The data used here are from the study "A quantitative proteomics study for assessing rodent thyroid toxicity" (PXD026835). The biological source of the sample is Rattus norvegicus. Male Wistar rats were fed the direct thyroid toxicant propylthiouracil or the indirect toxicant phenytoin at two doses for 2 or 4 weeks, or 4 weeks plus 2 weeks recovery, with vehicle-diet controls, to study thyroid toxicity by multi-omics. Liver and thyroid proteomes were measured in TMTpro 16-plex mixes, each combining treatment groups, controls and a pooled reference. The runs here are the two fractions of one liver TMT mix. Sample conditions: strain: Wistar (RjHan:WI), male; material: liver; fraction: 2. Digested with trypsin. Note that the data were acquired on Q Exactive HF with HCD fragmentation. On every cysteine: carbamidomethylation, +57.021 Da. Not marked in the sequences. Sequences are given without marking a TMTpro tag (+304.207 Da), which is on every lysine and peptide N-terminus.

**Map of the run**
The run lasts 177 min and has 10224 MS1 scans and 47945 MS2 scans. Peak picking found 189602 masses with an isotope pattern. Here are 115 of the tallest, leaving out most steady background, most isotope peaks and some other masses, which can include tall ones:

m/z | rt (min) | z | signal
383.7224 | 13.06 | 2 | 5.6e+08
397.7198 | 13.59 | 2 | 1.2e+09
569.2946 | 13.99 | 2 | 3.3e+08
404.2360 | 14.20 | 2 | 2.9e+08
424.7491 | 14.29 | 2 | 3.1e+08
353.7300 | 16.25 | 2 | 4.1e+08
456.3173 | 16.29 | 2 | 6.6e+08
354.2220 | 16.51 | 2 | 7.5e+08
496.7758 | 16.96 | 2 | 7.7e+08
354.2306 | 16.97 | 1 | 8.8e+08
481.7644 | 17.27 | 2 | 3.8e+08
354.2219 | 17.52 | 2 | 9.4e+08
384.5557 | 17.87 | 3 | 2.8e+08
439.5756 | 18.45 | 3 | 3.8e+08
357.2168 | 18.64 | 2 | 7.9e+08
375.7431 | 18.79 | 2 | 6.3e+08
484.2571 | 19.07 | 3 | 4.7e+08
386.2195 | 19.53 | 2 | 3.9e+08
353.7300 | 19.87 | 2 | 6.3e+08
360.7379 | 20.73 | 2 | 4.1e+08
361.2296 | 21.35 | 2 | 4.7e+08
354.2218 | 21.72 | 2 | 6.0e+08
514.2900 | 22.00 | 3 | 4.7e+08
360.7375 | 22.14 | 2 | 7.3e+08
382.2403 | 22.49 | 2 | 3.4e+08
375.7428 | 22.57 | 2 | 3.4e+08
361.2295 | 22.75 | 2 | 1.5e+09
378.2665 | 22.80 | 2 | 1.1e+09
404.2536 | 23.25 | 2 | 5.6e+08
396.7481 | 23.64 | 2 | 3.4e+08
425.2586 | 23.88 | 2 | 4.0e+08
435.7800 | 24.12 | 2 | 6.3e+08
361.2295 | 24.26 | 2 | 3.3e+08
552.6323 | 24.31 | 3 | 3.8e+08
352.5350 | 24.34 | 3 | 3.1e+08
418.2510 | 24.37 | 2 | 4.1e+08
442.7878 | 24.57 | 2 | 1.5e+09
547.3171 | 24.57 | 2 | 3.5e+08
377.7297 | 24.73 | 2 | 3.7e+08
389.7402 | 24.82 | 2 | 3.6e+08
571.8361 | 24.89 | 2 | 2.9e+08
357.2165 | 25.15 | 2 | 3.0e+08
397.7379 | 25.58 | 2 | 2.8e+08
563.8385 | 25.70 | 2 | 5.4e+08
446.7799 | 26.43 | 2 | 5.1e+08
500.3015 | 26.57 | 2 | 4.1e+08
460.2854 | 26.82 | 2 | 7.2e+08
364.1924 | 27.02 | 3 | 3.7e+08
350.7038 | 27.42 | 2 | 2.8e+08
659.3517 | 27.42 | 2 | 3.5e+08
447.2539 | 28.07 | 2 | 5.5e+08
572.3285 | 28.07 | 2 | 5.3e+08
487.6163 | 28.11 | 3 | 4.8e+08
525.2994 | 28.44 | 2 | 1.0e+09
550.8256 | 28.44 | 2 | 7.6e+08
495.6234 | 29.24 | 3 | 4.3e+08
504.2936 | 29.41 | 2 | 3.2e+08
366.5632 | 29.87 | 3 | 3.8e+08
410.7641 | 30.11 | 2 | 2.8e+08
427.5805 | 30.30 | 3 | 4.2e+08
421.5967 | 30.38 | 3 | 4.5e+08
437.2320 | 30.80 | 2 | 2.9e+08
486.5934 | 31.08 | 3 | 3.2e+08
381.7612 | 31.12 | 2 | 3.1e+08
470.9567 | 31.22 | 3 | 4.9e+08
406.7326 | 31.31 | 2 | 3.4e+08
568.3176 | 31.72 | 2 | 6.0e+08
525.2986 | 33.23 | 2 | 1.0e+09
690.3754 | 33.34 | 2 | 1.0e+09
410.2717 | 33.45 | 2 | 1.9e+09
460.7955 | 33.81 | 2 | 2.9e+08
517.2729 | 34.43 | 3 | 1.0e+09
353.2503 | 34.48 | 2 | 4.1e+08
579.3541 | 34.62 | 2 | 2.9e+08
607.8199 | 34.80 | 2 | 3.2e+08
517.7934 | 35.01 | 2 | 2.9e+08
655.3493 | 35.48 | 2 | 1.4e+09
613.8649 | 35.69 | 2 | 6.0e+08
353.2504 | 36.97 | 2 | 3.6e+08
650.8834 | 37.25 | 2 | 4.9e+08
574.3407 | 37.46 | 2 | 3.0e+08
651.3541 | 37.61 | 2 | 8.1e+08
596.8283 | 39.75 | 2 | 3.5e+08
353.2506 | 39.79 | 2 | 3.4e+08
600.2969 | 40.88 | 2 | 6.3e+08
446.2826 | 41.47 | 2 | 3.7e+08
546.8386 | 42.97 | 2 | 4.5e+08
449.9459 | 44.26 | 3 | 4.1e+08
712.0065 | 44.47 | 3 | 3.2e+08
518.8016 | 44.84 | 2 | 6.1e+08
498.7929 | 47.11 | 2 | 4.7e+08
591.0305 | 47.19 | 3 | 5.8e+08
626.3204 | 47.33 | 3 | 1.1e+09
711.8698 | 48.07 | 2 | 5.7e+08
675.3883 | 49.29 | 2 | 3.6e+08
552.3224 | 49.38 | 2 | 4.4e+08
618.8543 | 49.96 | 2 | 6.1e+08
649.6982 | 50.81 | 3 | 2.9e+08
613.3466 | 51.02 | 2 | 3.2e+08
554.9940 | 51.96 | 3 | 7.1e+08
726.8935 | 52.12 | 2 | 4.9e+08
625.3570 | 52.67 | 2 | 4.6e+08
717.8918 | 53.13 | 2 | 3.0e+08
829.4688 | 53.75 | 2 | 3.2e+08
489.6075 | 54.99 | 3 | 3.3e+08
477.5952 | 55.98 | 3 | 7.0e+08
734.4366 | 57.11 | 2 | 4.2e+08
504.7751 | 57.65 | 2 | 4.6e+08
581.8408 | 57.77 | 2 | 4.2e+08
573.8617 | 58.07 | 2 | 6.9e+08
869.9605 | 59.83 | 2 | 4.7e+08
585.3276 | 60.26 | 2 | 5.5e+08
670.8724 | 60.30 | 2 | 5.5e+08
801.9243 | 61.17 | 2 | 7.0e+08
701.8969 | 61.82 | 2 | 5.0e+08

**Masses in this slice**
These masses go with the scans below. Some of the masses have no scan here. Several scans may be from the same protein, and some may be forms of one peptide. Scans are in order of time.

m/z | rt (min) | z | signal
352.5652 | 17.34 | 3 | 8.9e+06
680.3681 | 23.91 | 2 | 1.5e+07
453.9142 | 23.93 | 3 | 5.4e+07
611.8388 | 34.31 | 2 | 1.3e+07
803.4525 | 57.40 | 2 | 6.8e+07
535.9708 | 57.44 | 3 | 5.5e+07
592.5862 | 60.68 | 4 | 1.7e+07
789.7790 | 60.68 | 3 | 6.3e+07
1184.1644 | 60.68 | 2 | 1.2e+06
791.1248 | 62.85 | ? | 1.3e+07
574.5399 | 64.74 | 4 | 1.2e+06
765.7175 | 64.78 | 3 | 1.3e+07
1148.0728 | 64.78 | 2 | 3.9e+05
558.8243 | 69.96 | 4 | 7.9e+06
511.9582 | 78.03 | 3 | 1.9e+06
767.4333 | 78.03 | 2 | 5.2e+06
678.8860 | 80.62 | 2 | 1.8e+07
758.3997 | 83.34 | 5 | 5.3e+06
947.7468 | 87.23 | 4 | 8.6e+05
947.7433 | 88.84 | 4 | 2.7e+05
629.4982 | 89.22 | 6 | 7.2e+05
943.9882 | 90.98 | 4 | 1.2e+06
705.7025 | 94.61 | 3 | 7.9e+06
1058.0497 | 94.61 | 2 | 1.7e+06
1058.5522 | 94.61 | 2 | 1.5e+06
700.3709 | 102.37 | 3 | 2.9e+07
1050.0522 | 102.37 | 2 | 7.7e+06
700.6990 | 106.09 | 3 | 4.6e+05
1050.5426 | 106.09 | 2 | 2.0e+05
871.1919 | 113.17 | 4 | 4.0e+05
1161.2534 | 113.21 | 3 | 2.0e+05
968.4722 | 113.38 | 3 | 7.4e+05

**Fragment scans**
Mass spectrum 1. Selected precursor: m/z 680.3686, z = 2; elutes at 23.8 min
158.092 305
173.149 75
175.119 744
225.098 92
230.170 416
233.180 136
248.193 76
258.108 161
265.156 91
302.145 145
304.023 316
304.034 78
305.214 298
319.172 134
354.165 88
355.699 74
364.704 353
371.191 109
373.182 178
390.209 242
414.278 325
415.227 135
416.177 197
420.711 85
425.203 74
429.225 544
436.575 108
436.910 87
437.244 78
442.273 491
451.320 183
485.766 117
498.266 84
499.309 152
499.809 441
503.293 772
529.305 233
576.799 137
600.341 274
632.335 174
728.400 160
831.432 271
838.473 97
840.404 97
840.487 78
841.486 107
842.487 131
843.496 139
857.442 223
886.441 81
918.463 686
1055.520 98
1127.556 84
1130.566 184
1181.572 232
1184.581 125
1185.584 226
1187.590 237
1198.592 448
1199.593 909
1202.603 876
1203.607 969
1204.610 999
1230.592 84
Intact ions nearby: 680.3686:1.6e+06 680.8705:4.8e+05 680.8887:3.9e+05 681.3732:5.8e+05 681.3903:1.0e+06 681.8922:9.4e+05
Fragment assignments: y5 = 503.293, y1 = 175.119, y9 = 918.463, b5++ = 429.225, b1 = 442.273, a1 = 414.278, y1-NH3 = 158.092, cleaved tag = 305.214, b3 = 600.341, y8 = 831.432, y4 = 390.209, b2 = 529.305, b5 = 857.442, SAQE internal = 416.177, y4-NH3 = 373.182, y6 = 632.335, b4 = 728.400, y3-NH3 = 302.145, y3 = 319.172, b6++ = 485.766, QEL internal = 371.191, b5-NH3++ = 420.711
ID: HSAQELAGSR
Confidence: 99%

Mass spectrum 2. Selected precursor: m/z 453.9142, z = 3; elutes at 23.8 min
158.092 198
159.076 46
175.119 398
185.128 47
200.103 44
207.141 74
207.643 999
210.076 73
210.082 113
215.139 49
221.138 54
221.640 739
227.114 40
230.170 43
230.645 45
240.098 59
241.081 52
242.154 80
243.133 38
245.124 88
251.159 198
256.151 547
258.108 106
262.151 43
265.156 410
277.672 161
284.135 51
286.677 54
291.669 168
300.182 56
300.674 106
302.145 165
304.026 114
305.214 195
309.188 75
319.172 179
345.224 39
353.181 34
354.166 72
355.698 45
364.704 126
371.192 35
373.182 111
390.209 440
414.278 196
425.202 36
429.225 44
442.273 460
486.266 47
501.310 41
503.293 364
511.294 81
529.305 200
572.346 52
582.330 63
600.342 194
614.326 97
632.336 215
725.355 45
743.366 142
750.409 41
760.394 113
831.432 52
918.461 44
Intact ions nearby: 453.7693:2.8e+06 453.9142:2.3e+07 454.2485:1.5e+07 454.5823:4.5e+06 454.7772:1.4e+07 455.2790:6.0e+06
Same neutral mass as scan 1, at another charge and at about the same time. The peaks in common include that scan's b5++, y1, y3, y4, y5, y6, y8 and y9.
Fragment assignments: b1++ = 221.640, b2-H2O++ = 256.151, b1 = 442.273, y4 = 390.209, b2++ = 265.156, y1 = 175.119, y5 = 503.293, y6 = 632.336, b2 = 529.305, y1-NH3 = 158.092, a1 = 414.278, cleaved tag = 305.214, b3 = 600.342, y3 = 319.172, b3-H2O++ = 291.669, y3-NH3 = 302.145, y7-NH3 = 743.366, b4++ = 364.704, y7 = 760.394, y4-NH3 = 373.182, QE internal = 258.108, b3++ = 300.674, y6-H2O = 614.326, y2-NH3 = 245.124, b2-H2O = 511.294, b3-H2O = 582.330, QE-H2O internal = 240.098, a3 = 572.346, y8 = 831.432, EL-CO internal = 215.139, LA internal = 185.128, y5-NH3 = 486.266, SA internal = 159.076, b4-H2O++ = 355.698, b5++ = 429.225, y9 = 918.461, AQ internal = 200.103, y2 = 262.151, a2 = 501.310, EL internal = 243.133, QEL internal = 371.192, QEL-H2O internal = 353.181
ID: HSAQELAGSR
Confidence: 99%

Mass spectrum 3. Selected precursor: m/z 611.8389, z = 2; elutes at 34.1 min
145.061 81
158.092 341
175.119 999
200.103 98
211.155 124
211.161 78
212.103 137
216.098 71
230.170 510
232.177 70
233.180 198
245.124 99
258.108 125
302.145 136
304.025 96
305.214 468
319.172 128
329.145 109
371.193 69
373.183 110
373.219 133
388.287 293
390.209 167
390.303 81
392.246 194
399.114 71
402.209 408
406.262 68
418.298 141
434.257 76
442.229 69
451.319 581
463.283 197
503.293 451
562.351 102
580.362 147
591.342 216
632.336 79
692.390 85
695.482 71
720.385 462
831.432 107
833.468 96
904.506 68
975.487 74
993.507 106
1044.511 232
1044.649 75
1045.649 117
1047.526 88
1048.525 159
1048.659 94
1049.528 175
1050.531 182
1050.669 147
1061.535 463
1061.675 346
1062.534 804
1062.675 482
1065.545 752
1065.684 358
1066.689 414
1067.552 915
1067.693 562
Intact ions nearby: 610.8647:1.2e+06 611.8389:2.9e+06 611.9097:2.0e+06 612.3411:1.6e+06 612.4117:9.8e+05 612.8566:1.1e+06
Relative to scan 2, the neutral mass is about 137.06 Da lighter. Recurring here: that scan's y1, y3, y4, y5, y6 and y8. Moved by the same mass: that scan's b2 to 392.246 (b1 here), b3 to 463.283 (b2 here).
Fragment assignments: y1 = 175.119, cleaved tag = 305.214, b4 = 720.385, y5 = 503.293, y1-NH3 = 158.092, b3 = 591.342, b2 = 463.283, b1 = 392.246, y4 = 390.209, y3-NH3 = 302.145, y3 = 319.172, y4-NH3 = 373.183, AQE internal = 329.145, y8 = 831.432, y2-NH3 = 245.124, b5 = 833.468, a4 = 692.390, y6 = 632.336, AGS internal = 216.098, QEL internal = 371.193, AQEL internal = 442.229, b6 = 904.506
ID: SAQELAGSR
Confidence: 99%

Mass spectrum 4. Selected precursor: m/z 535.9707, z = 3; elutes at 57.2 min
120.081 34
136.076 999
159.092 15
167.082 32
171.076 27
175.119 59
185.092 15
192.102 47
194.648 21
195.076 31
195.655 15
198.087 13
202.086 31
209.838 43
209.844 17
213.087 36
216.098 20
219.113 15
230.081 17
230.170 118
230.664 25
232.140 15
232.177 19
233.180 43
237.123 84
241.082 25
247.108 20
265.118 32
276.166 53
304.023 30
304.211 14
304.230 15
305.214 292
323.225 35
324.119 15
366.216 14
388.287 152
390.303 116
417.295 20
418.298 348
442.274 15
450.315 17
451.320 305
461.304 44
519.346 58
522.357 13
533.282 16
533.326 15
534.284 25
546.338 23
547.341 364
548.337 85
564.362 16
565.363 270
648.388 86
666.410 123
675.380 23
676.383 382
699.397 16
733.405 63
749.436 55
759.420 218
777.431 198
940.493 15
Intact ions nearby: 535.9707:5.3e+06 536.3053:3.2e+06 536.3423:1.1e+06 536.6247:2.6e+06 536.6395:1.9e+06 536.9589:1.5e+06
Fragment assignments: imm(Y) = 136.076, b3 = 676.383, b2 = 547.341, b1 = 418.298, y1 = 451.320, cleaved tag = 305.214, y2 = 565.363, b4-H2O = 759.420, b4 = 777.431, y3 = 666.410, a1 = 390.303, a3 = 648.388, y2-NH3 = 548.337, TY-CO internal = 237.123, a2 = 519.346, a4 = 749.436, TY internal = 265.118, TY-H2O internal = 247.108, TN internal = 216.098, b5 = 940.493, TN-H2O internal = 198.087
ID: LEETYTNK
Confidence: 99%

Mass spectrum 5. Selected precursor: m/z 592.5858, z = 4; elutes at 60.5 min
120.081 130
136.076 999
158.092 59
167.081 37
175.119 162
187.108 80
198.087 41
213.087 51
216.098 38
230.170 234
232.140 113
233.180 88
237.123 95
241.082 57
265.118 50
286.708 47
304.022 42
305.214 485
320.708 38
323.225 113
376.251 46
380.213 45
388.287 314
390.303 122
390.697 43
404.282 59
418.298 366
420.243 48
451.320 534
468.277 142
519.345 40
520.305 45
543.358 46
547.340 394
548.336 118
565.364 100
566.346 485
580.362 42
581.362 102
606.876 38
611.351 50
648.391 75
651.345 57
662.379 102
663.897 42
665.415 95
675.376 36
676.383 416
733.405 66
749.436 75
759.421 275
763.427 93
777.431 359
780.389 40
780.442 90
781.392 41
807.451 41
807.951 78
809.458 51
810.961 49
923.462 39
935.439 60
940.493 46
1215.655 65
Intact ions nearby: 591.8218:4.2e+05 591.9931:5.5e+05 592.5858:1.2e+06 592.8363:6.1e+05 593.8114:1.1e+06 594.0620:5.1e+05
Relative to scan 4, this peptide measures about 761.42 Da heavier. Recurring here: that scan's b1, b2, b3, b4, b5 and y1.
Fragment assignments: imm(Y) = 136.076, y1 = 451.320, cleaved tag = 305.214, y2 = 566.346, b3 = 676.383, b2 = 547.340, b1 = 418.298, b4 = 777.431, b4-H2O = 759.421, a1 = 390.303, y2-H2O = 548.336, NKD internal = 662.379, TY-CO internal = 237.123, y3 = 665.415, TNKD internal = 763.427, y4 = 780.442, a3 = 648.391, a4 = 749.436, TY internal = 265.118, b5 = 940.493, y6++ = 663.897, TN-H2O internal = 198.087, a2 = 519.345, y5++ = 606.876, TN internal = 216.098
ID: LEETYTNKDVDK
Confidence: 99%

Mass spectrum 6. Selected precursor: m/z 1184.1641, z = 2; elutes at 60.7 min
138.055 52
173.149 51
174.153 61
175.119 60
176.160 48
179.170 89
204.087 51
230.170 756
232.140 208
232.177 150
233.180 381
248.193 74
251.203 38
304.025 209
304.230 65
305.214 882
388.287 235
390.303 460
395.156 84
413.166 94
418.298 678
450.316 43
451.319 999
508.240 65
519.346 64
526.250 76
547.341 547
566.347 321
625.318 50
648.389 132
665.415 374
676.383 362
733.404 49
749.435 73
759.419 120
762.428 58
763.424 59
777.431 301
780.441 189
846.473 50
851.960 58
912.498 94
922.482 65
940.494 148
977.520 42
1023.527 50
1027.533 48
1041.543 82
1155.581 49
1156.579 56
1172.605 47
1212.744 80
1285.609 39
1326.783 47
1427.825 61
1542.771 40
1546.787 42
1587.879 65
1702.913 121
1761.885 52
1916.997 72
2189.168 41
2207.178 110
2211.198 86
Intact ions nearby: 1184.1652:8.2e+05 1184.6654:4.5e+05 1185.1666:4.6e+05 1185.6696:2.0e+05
Same neutral mass as scan 5, in a different charge state and at about the same time. Shared peaks include scan 5's b2, b3, b4, b5, y1, y2, y3 and y4.
Fragment assignments: y1 = 451.319, cleaved tag = 305.214, b1 = 418.298, b2 = 547.341, a1 = 390.303, y3 = 665.415, b3 = 676.383, y2 = 566.347, b4 = 777.431, y4 = 780.441, b5 = 940.494, a3 = 648.389, b9 = 1702.913, b4-H2O = 759.419, a5 = 912.498, b6 = 1041.543, y5 = 1212.744, a4 = 749.435, b11 = 1916.997, b5-H2O = 922.482, b8 = 1587.879, a2 = 519.346, y7 = 1427.825, TNKD internal = 763.424, y4-H2O = 762.428, b9++ = 851.960, b7 iso1 = 1156.579, b6-H2O = 1023.527, y9++ = 846.473, b7 = 1155.581, y6 = 1326.783
ID: LEETYTNKDVDK
Confidence: 99%

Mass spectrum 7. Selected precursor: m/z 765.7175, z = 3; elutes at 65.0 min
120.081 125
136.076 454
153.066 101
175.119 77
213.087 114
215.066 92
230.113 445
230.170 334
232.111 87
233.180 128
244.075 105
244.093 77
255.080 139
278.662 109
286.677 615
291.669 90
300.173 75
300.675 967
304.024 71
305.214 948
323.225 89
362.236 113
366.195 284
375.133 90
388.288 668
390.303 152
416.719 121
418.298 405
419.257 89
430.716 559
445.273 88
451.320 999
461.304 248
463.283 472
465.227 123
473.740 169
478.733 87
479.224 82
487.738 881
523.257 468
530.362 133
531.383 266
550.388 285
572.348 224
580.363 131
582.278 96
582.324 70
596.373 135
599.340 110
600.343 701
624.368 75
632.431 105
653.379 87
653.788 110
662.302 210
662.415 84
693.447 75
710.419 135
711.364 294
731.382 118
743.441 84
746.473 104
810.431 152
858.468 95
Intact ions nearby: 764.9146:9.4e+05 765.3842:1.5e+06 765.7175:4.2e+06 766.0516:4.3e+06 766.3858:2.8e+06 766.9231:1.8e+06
Fragment assignments: b3++ = 300.675, cleaved tag = 305.214, b6++ = 487.738, b3 = 600.343, b5++ = 430.716, b2 = 463.283, b7++ = 523.257, imm(Y) = 136.076, y2 = 230.113, b4++ = 366.195, a3 = 572.348, b9++ = 662.302, YK internal = 596.373, KP internal = 530.362, imm(F) = 120.081, b4 = 731.382, y2-NH3 = 213.087, b1 = 362.236, b9-NH3++ = 653.788, DFYK internal = 858.468, MEN internal = 375.133, b3-H2O++ = 291.669, b2-H2O = 445.273, b6-H2O++ = 478.733, y3 = 662.415, FYK internal = 743.441, b6-NH3++ = 479.224, EN internal = 244.093
ID: GTHMENAYDFYKPN
Confidence: 99%

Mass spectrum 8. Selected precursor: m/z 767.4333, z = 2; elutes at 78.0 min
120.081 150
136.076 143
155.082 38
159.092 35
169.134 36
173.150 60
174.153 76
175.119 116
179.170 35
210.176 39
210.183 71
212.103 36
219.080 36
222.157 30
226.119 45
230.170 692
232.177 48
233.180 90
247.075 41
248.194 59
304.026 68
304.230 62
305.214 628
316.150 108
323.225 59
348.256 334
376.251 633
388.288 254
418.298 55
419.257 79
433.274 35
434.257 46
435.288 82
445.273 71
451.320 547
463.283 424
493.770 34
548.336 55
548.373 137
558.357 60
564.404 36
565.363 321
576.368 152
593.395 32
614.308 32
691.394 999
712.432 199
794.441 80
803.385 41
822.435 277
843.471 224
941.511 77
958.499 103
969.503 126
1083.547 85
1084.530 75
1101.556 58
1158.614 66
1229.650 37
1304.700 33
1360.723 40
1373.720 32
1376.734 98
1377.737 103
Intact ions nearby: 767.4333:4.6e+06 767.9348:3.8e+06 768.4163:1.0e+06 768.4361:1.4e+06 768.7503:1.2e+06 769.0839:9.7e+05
Fragment assignments: b4 = 691.394, b1 = 376.251, cleaved tag = 305.214, y1 = 451.320, b2 = 463.283, a1 = 348.256, y2 = 565.363, b5 = 822.435, y4 = 843.471, y3 = 712.432, b3 = 576.368, imm(F) = 120.081, a3 = 548.373, b6 = 969.503, SLD internal = 316.150, y5 = 958.499, b7 = 1083.547, a2 = 435.288, a5 = 794.441, a6 = 941.511, b2-H2O = 445.273, y7 = 1158.614, b3-H2O = 558.357, y2-NH3 = 548.336, DM internal = 247.075, DM-CO internal = 219.080
ID: ASLDMFNK
Confidence: 99%

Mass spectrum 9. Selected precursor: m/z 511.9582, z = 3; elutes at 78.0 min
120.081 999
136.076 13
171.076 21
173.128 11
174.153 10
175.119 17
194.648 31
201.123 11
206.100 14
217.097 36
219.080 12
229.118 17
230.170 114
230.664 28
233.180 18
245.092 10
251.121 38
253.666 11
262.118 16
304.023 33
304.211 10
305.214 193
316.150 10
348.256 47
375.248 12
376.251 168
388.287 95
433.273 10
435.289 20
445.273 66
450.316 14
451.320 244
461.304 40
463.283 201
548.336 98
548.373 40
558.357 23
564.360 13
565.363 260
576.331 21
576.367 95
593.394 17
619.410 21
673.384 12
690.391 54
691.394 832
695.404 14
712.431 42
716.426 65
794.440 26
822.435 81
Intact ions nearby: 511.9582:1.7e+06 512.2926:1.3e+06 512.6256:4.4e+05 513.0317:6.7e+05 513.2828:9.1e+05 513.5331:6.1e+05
The same neutral mass as scan 8, in a different charge state and at about the same time. The peaks in common include scan 8's b1, b2, b3, b4, b5, y1, y2 and y3.
Fragment assignments: imm(F) = 120.081, b4 = 691.394, y2 = 565.363, y1 = 451.320, b2 = 463.283, cleaved tag = 305.214, b1 = 376.251, y2-NH3 = 548.336, b3 = 576.367, b5 = 822.435, b2-H2O = 445.273, a1 = 348.256, y3 = 712.431, a3 = 548.373, a5 = 794.440, b3-H2O = 558.357, a2 = 435.289, LD internal = 229.118, FN internal = 262.118, y3-NH3 = 695.404, b4-H2O = 673.384, SL internal = 201.123, SL-CO internal = 173.128, SLD internal = 316.150
ID: ASLDMFNK
Confidence: 99%

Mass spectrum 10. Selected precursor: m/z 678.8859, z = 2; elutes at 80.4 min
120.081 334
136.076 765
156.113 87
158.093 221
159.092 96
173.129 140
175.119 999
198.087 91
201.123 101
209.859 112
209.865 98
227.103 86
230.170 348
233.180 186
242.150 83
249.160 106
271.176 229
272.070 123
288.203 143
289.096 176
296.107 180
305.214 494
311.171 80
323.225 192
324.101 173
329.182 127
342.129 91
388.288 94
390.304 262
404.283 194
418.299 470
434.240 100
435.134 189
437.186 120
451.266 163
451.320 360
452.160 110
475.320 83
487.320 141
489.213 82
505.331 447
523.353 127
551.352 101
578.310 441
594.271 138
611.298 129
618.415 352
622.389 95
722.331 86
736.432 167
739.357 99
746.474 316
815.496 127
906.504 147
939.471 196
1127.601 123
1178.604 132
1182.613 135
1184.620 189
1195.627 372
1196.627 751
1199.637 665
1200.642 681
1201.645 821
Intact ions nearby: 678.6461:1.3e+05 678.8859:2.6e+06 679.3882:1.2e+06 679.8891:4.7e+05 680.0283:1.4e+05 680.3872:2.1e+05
Fragment assignments: y1 = 175.119, imm(Y) = 136.076, cleaved tag = 305.214, b1 = 418.299, b2 = 505.331, b3 = 618.415, b4 = 746.474, a1 = 390.304, y2-NH3 = 271.176, y1-NH3 = 158.093, y7 = 939.471, y3 = 451.266, b5 = 906.504, y2 = 288.203, b2-H2O = 487.320, y4-NH3 = 594.271, y4 = 611.298, SIQ internal = 329.182, CYL internal = 437.186, QCY internal = 452.160, y3-NH3 = 434.240, y5 = 739.357, y5-NH3 = 722.331, SIQC internal = 489.213, SIQ-H2O internal = 311.171
ID: LSIQCYLR
Confidence: 99%

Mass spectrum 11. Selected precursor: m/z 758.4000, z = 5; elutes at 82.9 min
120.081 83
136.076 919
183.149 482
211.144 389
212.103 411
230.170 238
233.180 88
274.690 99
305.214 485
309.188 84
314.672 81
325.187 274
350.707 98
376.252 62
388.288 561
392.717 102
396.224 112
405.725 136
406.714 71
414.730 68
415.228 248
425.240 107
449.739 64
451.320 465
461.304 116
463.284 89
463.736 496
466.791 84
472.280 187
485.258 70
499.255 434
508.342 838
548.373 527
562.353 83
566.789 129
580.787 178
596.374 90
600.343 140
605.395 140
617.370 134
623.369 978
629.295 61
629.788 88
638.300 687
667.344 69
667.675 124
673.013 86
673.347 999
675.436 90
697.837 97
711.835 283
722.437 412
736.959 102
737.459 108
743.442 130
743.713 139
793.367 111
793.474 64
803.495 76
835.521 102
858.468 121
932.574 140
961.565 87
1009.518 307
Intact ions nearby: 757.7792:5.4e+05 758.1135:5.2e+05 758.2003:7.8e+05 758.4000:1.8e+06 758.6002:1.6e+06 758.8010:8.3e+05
Fragment assignments: y3 = 623.369, imm(Y) = 136.076, y2 = 508.342, cleaved tag = 305.214, y1 = 451.320, y4 = 722.437, PNL internal = 325.187, b3 = 600.343, y6 = 932.574, FYK internal = 743.442, DFYK internal = 858.468, PNLA internal = 396.224, PLVD internal = 425.240, y5 = 835.521, b2 = 463.284, y6++ = 466.791, imm(F) = 120.081
ID: GTHM(+15.99)ENAYDFYKPNLASEYPLVDGK
Confidence: 90%

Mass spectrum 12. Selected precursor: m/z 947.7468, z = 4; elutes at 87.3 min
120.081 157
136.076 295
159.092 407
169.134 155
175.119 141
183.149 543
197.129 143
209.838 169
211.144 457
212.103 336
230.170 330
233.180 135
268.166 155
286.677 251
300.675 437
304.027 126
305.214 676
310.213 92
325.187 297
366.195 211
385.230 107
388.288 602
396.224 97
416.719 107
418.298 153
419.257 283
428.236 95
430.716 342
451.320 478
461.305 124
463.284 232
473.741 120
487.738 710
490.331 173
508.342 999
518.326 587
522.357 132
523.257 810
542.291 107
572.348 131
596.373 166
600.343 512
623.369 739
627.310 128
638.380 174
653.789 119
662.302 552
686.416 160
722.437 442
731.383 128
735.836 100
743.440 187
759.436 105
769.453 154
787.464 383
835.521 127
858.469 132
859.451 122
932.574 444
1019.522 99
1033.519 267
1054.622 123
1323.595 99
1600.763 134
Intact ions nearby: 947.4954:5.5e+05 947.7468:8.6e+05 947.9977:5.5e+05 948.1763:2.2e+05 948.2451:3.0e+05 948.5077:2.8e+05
Same neutral mass as scan 11, at another charge, but 4 min later. A modification may sit on another residue here, which would move the fragments between the two sites. Recurring here: that scan's b2, b3, y1, y2, y3, y4, y5 and y6.
Fragment assignments: y2 = 508.342, b7++ = 523.257, y3 = 623.369, b6++ = 487.738, cleaved tag = 305.214, b9++ = 662.302, PL-CO internal = 183.149, b3 = 600.343, y1 = 451.320, PL internal = 211.144, y6 = 932.574, y4 = 722.437, b3++ = 300.675, b5++ = 430.716, imm(Y) = 136.076, b12++ = 1033.519, b2 = 463.284, b4++ = 366.195, FYK internal = 743.440, y2-H2O = 490.331, YK internal = 596.373, imm(F) = 120.081, DFYK internal = 858.469, a3 = 572.348, b4 = 731.383, y5 = 835.521, b9-NH3++ = 653.789, b10++ = 735.836, b9 = 1323.595, PLV internal = 310.213
ID: GTHMENAYDFYKP(+15.99)NLASEYPLVDGK
Confidence: 98%

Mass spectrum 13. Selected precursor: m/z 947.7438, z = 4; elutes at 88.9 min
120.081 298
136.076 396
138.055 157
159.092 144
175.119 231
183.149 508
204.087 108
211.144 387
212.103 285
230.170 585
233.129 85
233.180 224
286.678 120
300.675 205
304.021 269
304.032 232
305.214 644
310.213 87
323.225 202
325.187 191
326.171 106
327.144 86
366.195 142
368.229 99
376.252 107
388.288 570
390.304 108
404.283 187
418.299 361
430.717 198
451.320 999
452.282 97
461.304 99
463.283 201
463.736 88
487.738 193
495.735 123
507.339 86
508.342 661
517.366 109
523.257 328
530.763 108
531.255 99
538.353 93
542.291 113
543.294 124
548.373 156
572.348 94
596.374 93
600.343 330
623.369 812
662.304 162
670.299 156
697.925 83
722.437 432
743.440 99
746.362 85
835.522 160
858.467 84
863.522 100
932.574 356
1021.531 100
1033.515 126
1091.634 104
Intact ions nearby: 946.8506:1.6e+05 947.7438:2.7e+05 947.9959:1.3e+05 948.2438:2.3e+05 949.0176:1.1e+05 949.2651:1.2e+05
The same precursor as scan 12, but 2 min later. A modification may sit on another residue here, which would move the fragments between the two sites. The peaks in common include that scan's b3, b3++, y1, y2, y3, y4, y5 and y6.
Fragment assignments: y1 = 451.320, y3 = 623.369, y2 = 508.342, cleaved tag = 305.214, y4 = 722.437, imm(Y) = 136.076, y6 = 932.574, b3 = 600.343, imm(F) = 120.081, b3++ = 300.675, b2 = 463.283, PNL internal = 325.187, y5 = 835.522, b9++ = 670.299, b6++ = 495.735, b7++ = 531.255, FYK internal = 743.440, a3 = 572.348, PLV internal = 310.213, DFYK internal = 858.467
ID: GTHM(+15.99)ENAYDFYKPNLASEYPLVDGK
Confidence: 55%
Competing matches: GTHMENAYDFYKP(+15.99)NLASEYPLVDGK (30%)
The fragments leave the site open.

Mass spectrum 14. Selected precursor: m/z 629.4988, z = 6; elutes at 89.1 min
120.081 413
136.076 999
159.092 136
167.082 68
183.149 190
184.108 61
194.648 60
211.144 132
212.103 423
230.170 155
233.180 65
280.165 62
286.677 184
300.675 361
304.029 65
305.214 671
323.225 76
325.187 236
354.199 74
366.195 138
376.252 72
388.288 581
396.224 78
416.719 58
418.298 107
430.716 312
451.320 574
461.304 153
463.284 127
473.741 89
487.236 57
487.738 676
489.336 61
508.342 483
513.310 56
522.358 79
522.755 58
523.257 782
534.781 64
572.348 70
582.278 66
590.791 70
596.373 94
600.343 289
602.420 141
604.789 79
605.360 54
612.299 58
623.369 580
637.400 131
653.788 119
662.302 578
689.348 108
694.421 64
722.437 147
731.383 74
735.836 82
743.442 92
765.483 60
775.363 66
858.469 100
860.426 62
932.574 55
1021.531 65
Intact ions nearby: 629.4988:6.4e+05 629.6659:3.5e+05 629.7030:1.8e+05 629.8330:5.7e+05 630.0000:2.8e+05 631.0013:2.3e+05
Relative to scan 12, the neutral mass is about 16.01 Da lighter. The peaks in common include that scan's b7++, b9++, b10++, y1, y2, y3, y4 and y6.
Fragment assignments: imm(Y) = 136.076, b7++ = 523.257, b6++ = 487.738, cleaved tag = 305.214, y3 = 623.369, b9++ = 662.302, y1 = 451.320, y2 = 508.342, PN internal = 212.103, imm(F) = 120.081, b3++ = 300.675, b5++ = 430.716, b3 = 600.343, PNL internal = 325.187, PL-CO internal = 183.149, y4 = 722.437, b4++ = 366.195, PL internal = 211.144, b2 = 463.284, b9-NH3++ = 653.788, b12+++ = 689.348, DFYK internal = 858.469, YK internal = 596.373, FYK internal = 743.442, b10++ = 735.836, b8++ = 604.789, PNLA internal = 396.224, b4 = 731.383, a3 = 572.348, b5 = 860.426, PN-CO internal = 184.108, PNLASE internal = 612.299, y6 = 932.574, y3-H2O = 605.360
ID: GTHMENAYDFYKPNLASEYPLVDGK
Confidence: 99%

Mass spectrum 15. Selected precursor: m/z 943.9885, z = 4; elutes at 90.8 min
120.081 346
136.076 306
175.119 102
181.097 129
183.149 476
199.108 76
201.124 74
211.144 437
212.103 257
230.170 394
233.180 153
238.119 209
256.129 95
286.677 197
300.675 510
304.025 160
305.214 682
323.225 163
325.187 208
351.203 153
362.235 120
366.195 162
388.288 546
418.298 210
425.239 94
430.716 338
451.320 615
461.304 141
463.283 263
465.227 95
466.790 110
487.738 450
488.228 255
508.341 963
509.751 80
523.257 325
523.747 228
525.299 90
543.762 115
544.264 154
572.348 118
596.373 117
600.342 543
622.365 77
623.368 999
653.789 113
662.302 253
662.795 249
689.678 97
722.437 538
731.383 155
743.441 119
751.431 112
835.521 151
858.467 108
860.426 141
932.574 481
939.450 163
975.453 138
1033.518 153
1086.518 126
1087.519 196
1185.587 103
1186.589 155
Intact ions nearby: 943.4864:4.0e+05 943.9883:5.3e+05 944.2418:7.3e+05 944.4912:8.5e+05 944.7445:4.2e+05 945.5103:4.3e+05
Against scan 14, the neutral mass is about 0.98 Da heavier. Shared peaks include that scan's b6++, b7++, b9++, y1, y2, y3, y4 and y6.
Fragment assignments: y3 = 623.368, y2 = 508.341, cleaved tag = 305.214, y1 = 451.320, b3 = 600.342, y4 = 722.437, b3++ = 300.675, y6 = 932.574, PL-CO internal = 183.149, b6++ = 487.738, PL internal = 211.144, imm(F) = 120.081, b5++ = 430.716, b7++ = 523.257, imm(Y) = 136.076, b2 = 463.283, b9++ = 662.302, b4++ = 366.195, b4 = 731.383, b12++ = 1033.518, y5 = 835.521, b5 = 860.426, b1 = 362.235, FYK internal = 743.441, a3 = 572.348, YK internal = 596.373, b9-NH3++ = 653.789, y6++ = 466.790, DFYK internal = 858.467, PLVD internal = 425.239
ID: GTHMENAYDFYKPN(+0.98)LASEYPLVDGK
Confidence: 60%
Competing matches: GTHMEN(+0.98)AYDFYKPNLASEYPLVDGK (25%)
The fragments leave the site open.

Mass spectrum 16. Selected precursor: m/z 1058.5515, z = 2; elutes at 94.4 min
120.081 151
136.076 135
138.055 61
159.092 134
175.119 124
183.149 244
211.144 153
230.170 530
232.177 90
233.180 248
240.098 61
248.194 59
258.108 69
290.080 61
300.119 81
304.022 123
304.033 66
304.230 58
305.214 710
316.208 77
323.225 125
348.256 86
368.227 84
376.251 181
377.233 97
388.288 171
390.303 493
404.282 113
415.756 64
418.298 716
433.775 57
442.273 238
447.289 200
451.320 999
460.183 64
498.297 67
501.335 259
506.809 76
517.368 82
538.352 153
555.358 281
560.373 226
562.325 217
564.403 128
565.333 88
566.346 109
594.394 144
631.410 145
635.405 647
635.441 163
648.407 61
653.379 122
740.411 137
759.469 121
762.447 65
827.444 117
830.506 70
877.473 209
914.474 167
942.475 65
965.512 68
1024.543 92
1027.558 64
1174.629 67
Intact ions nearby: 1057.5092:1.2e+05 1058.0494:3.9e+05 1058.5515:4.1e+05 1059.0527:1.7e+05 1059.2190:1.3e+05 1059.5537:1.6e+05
Fragment assignments: y1 = 451.320, b1 = 418.298, cleaved tag = 305.214, a1 = 390.303, b2-CH4SO = 501.335, b5-CH4SO = 877.473, y6 = 914.474, imm(F) = 120.081, y4 = 740.411, y3 = 653.379, y5 = 827.444, y2 = 566.346, b6-CH4SO = 1024.543, b2 = 565.333, y8 = 1174.629, b4-CH4SO = 762.447, y7 = 1027.558, b3-CH4SO = 648.407
ID: LM(+15.99)FNDFLSSSSDK isolated at M+1
Confidence: 99%

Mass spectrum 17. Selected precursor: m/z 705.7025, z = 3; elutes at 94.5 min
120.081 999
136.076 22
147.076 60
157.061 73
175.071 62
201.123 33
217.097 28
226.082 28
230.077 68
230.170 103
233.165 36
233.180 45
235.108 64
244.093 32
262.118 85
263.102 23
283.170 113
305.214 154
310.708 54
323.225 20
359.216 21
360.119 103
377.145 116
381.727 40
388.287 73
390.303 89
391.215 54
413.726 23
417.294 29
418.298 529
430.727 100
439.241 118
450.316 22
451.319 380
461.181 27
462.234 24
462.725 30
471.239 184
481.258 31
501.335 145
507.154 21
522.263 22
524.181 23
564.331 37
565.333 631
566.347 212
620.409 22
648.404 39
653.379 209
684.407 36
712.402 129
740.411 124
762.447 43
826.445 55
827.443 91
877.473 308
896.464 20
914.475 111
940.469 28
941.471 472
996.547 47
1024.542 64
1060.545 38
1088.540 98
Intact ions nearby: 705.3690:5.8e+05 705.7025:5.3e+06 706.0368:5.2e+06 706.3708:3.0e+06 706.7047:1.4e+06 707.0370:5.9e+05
Fragment assignments: imm(F) = 120.081, b2 = 565.333, b1 = 418.298, b5 = 941.471, y1 = 451.319, b5-CH4SO = 877.473, y2 = 566.347, y3 = 653.379, cleaved tag = 305.214, b2-CH4SO = 501.335, b3 = 712.402, y4 = 740.411, FND internal = 377.145, y6 = 914.475, b6 = 1088.540, y5 = 827.443, a1 = 390.303, FN internal = 262.118, SS-H2O internal = 157.061, ND internal = 230.077, DF-CO internal = 235.108, b6-CH4SO = 1024.542, SS internal = 175.071, SS-CO internal = 147.076, b4 = 826.445, b4-CH4SO = 762.447, b3-CH4SO = 648.404, a6 = 1060.545, a3 = 684.407, LS internal = 201.123, DF internal = 263.102, M(+15.99)FND internal = 524.181, y6-H2O = 896.464
ID: LM(+15.99)FNDFLSSSSDK
Confidence: 99%

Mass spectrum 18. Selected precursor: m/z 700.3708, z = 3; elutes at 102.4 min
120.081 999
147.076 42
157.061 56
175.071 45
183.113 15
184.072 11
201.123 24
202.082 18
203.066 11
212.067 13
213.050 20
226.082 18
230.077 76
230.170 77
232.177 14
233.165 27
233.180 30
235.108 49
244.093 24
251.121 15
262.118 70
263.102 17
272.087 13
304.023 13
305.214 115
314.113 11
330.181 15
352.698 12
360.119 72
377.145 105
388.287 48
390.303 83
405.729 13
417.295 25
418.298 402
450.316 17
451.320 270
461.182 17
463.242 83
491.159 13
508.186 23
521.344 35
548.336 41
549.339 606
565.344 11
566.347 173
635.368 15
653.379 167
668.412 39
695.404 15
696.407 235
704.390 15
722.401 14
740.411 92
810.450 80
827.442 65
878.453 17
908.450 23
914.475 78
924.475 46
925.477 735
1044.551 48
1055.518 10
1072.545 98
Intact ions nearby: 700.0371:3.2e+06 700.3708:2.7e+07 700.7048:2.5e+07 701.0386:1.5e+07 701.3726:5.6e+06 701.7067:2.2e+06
Against scan 17, the neutral mass is about 16.00 Da lighter. Recurring here: scan 17's b1, y1, y2, y3, y4, y5 and y6. Shifted by that mass: scan 17's b2 to 549.339, b3 to 696.407, b4 to 810.450, b5 to 925.477, b6 to 1072.545.
Fragment assignments: imm(F) = 120.081, b5 = 925.477, b2 = 549.339, b1 = 418.298, y1 = 451.320, b3 = 696.407, y2 = 566.347, y3 = 653.379, cleaved tag = 305.214, FND internal = 377.145, b6 = 1072.545, y4 = 740.411, a1 = 390.303, b4 = 810.450, y6 = 914.475, ND internal = 230.077, FN internal = 262.118, y5 = 827.442, SS-H2O internal = 157.061, DF-CO internal = 235.108, a6 = 1044.551, SS internal = 175.071, SS-CO internal = 147.076, y2-H2O = 548.336, a3 = 668.412, a2 = 521.344, LS internal = 201.123, b5-NH3 = 908.450, MFND internal = 508.186, ND-CO internal = 202.082, DF internal = 263.102, LS-H2O internal = 183.113, y3-H2O = 635.368, y4-H2O = 722.401, SD internal = 203.066, b6-NH3 = 1055.518
ID: LMFNDFLSSSSDK
Confidence: 99%

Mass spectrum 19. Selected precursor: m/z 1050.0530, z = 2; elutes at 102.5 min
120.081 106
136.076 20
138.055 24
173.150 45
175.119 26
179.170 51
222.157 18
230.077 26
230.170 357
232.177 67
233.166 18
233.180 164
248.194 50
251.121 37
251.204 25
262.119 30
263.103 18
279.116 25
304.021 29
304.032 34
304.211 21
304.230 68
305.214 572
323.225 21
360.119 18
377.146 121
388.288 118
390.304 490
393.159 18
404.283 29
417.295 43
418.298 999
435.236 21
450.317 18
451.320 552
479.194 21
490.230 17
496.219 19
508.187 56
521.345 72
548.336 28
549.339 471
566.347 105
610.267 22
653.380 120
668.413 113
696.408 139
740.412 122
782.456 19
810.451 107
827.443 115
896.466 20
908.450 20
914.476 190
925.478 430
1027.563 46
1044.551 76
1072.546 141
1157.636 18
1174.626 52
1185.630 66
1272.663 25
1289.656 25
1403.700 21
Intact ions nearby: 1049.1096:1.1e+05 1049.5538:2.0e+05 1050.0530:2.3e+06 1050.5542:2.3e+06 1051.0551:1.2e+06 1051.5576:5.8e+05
The same neutral mass as scan 18, in a different charge state and at about the same time. Shared peaks include that scan's b5, b6, y1, y2, y3, y4, y5 and y6.
Fragment assignments: b1 = 418.298, cleaved tag = 305.214, y1 = 451.320, a1 = 390.304, b2 = 549.339, b5 = 925.478, y6 = 914.476, b6 = 1072.546, b3 = 696.408, y4 = 740.412, FND internal = 377.146, y3 = 653.380, y5 = 827.443, a3 = 668.413, b4 = 810.451, imm(F) = 120.081, y2 = 566.347, a6 = 1044.551, a2 = 521.345, b7 = 1185.630, MFND internal = 508.187, y8 = 1174.626, y7 = 1027.563, MF-CO internal = 251.121, FN internal = 262.119, y2-H2O = 548.336, ND internal = 230.077, MF internal = 279.116, y9 = 1289.656, b8 = 1272.663, y10 = 1403.700, y6-H2O = 896.466, b5-NH3 = 908.450, a4 = 782.456, a7 = 1157.636, MFN internal = 393.159, DF internal = 263.103, NDFL internal = 490.230
ID: LMFNDFLSSSSDK
Confidence: 99%

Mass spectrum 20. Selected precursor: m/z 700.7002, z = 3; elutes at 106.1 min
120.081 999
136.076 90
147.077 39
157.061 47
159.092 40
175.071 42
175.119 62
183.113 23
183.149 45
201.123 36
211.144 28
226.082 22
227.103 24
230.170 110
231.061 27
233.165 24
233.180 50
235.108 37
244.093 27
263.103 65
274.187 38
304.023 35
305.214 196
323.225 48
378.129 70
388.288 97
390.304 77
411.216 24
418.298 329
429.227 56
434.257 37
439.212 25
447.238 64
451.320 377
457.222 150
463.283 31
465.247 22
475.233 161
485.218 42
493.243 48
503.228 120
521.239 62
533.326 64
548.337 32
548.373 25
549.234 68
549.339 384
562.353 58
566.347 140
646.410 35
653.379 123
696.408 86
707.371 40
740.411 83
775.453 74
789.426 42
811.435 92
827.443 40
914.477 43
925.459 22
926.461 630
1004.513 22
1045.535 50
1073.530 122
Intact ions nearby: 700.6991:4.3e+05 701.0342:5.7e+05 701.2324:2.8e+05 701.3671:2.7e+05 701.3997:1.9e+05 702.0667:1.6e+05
Compared with scan 19, the neutral mass is about 0.99 Da heavier. Recurring here: that scan's b2, b3, y1, y2, y3, y4, y5 and y6. Moved by the same mass: scan 19's b4 to 811.435, b5 to 926.461, b6 to 1073.530.
Fragment assignments: imm(F) = 120.081, b5 = 926.461, b2 = 549.339, y1 = 451.320, b1 = 418.298, cleaved tag = 305.214, y2 = 566.347, y3 = 653.379, b6 = 1073.530, b4 = 811.435, b3 = 696.408, y4 = 740.411, a1 = 390.304, FN(+0.98)D internal = 378.129, FN(+0.98) internal = 263.103, a6 = 1045.535, SS-H2O internal = 157.061, y6 = 914.477, SS internal = 175.071, y5 = 827.443, SS-CO internal = 147.077, FN(+0.98)-CO internal = 235.108, LS internal = 201.123, y2-H2O = 548.337, N(+0.98)D internal = 231.061, LS-H2O internal = 183.113
ID: LMFN(+0.98)DFLSSSSDK
Confidence: 99%

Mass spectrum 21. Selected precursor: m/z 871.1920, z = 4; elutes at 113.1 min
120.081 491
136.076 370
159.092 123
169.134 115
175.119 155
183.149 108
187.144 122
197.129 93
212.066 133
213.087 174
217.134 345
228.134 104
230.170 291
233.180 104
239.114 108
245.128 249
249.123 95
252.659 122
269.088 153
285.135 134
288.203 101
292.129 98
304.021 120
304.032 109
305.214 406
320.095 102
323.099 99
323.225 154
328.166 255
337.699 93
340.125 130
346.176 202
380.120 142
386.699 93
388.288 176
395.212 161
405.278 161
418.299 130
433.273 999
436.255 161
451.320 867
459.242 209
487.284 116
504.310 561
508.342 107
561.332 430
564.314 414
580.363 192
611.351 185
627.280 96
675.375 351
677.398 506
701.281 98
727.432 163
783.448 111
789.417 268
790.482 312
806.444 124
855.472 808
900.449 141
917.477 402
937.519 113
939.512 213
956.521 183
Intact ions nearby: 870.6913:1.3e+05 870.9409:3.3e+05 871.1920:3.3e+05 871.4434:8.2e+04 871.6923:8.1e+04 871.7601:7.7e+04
Fragment assignments: b1 = 433.273, y1 = 451.320, y4 = 855.472, b2 = 504.310, imm(F) = 120.081, b3 = 561.332, cleaved tag = 305.214, b6 = 917.477, imm(Y) = 136.076, b4 = 675.375, PF-CO internal = 217.134, b5 = 789.417, PFT-H2O internal = 328.166, PF internal = 245.128, PFT internal = 346.176, y2 = 611.351, y5 = 956.521, a1 = 405.278, b6-NH3 = 900.449, FH internal = 285.135, b2-NH3 = 487.284, HT internal = 239.114, VQ internal = 228.134, QY internal = 292.129, FT internal = 249.123
ID: QAGNNQPFTLDDVQYMIFHTPFCK isolated at M+2
Confidence: 90%

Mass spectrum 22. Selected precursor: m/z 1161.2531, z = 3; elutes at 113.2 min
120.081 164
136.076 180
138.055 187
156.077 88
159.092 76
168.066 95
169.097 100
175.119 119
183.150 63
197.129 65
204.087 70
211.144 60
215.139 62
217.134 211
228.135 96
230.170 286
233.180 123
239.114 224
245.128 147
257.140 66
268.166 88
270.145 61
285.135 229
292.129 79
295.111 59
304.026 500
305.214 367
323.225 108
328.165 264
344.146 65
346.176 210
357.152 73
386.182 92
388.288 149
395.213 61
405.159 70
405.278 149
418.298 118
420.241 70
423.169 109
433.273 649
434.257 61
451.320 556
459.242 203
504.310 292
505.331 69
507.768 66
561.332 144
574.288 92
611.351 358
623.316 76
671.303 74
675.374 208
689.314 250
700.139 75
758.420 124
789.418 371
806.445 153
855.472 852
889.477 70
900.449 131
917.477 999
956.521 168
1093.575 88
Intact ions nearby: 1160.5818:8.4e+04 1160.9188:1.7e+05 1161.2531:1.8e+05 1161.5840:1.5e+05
Fragment assignments: b6 = 917.477, y4 = 855.472, b1 = 433.273, y1 = 451.320, b5 = 789.418, cleaved tag = 305.214, y2 = 611.351, b2 = 504.310, PFT-H2O internal = 328.165, PFTLDD internal = 689.314, FH internal = 285.135, HT internal = 239.114, PF-CO internal = 217.134, PFT internal = 346.176, b4 = 675.374, imm(Y) = 136.076, y5 = 956.521, imm(F) = 120.081, a1 = 405.278, PF internal = 245.128, b3 = 561.332, b6-NH3 = 900.449, y3 = 758.420, QYM internal = 423.169, VQ internal = 228.135, PFTLD internal = 574.288, FHT internal = 386.182, y6 = 1093.575, QY internal = 292.129, NNQ internal = 357.152, PFC internal = 405.159, a6 = 889.477, FH-CO internal = 257.140, LDD internal = 344.146, TL-H2O internal = 197.129, TL internal = 215.139, YM internal = 295.111
ID: QAGNNQPFTLDDVQYMIFHTPFCK isolated at M+2
Confidence: 99%

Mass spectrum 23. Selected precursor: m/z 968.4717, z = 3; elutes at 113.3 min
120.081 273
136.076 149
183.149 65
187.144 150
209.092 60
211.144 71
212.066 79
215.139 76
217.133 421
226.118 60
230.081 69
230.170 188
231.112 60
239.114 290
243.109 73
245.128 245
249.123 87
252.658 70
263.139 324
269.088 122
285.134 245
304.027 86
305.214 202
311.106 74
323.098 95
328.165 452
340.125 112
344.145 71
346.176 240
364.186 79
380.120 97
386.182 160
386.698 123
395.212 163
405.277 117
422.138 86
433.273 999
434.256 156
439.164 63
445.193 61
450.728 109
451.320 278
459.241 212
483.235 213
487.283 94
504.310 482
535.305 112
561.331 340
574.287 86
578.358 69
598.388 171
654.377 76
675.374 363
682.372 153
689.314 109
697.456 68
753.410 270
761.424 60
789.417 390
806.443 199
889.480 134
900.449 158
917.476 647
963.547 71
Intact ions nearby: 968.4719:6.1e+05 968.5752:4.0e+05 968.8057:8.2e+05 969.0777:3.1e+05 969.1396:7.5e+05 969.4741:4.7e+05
Fragment assignments: b1 = 433.273, b6 = 917.476, b2 = 504.310, b5 = 789.417, b4 = 675.374, b3 = 561.331, y2 = 263.139, HT internal = 239.114, imm(F) = 120.081, FH internal = 285.134, y2-H2O = 245.128, y3-H2O = 346.176, y4-H2O = 483.235, cleaved tag = 305.214, FHT internal = 386.182, b6-NH3 = 900.449, TL-CO internal = 187.144, imm(Y) = 136.076, a6 = 889.480, a1 = 405.277, PFTLDD internal = 689.314, b2-NH3 = 487.283, FT internal = 249.123, PFTLD internal = 574.287, y3 = 364.186, TL internal = 215.139, YM(+15.99) internal = 311.106, NQ internal = 243.109, LDD internal = 344.145, QYM(+15.99) internal = 439.164, TLDD internal = 445.193, FT-H2O internal = 231.112, a5 = 761.424, QP internal = 226.118
ID: QAGNNQPFTLDDVQYM(+15.99)IFHTPF
Confidence: 90%

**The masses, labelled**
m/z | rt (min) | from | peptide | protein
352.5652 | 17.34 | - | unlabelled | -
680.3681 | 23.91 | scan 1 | HSAQELAGSR | Hmgcs2
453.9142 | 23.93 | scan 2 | HSAQELAGSR | Hmgcs2
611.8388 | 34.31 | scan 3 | SAQELAGSR | Hmgcs2
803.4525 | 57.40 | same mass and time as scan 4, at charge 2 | LEETYTNK | Hmgcs2
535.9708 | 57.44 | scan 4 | LEETYTNK | Hmgcs2
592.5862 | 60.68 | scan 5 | LEETYTNKDVDK | Hmgcs2
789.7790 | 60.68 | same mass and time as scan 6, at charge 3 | LEETYTNKDVDK | Hmgcs2
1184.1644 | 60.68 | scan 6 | LEETYTNKDVDK | Hmgcs2
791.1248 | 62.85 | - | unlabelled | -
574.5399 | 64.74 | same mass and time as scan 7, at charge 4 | GTHMENAYDFYKPN | Hmgcs2
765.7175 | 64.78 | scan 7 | GTHMENAYDFYKPN | Hmgcs2
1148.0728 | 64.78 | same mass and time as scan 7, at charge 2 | GTHMENAYDFYKPN | Hmgcs2
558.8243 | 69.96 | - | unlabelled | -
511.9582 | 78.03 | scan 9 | ASLDMFNK | Hmgcs2
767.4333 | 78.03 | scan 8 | ASLDMFNK | Hmgcs2
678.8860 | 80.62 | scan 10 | LSIQCYLR | Hmgcs2
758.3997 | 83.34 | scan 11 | GTHM(+15.99)ENAYDFYKPNLASEYPLVDGK | Hmgcs2
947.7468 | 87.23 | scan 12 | GTHMENAYDFYKP(+15.99)NLASEYPLVDGK | Hmgcs2
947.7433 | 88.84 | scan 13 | GTHM(+15.99)ENAYDFYKPNLASEYPLVDGK (site uncertain) | Hmgcs2
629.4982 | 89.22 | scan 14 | GTHMENAYDFYKPNLASEYPLVDGK | Hmgcs2
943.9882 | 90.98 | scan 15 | GTHMENAYDFYKPN(+0.98)LASEYPLVDGK (site uncertain) | Hmgcs2
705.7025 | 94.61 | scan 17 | LM(+15.99)FNDFLSSSSDK | Hmgcs2
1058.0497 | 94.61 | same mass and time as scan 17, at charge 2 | LM(+15.99)FNDFLSSSSDK | Hmgcs2
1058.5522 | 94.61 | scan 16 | LM(+15.99)FNDFLSSSSDK isolated at M+1 | Hmgcs2
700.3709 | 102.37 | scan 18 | LMFNDFLSSSSDK | Hmgcs2
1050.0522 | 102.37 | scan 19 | LMFNDFLSSSSDK | Hmgcs2
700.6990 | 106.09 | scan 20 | LMFN(+0.98)DFLSSSSDK | Hmgcs2
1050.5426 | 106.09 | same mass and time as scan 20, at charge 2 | LMFN(+0.98)DFLSSSSDK | Hmgcs2
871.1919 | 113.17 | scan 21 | QAGNNQPFTLDDVQYMIFHTPFCK isolated at M+2 | Hmgcs2
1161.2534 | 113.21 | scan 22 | QAGNNQPFTLDDVQYMIFHTPFCK isolated at M+2 | Hmgcs2
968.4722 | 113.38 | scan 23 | QAGNNQPFTLDDVQYM(+15.99)IFHTPF | Hmgcs2

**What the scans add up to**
- Scans 1, 2, 3, 4, 5, 6, 7, 8, 9, 10, 11, 12, 13, 14, 15, 16, 17, 18, 19, 20, 21, 22 and 23: 11 peptides of Hydroxymethylglutaryl-CoA synthase, mitochondrial (Hmgcs2, P22791). These scans cover residues 232-264, 283-306, 315-327, 343-354, 359-366 and 397-406 of its 508 residues.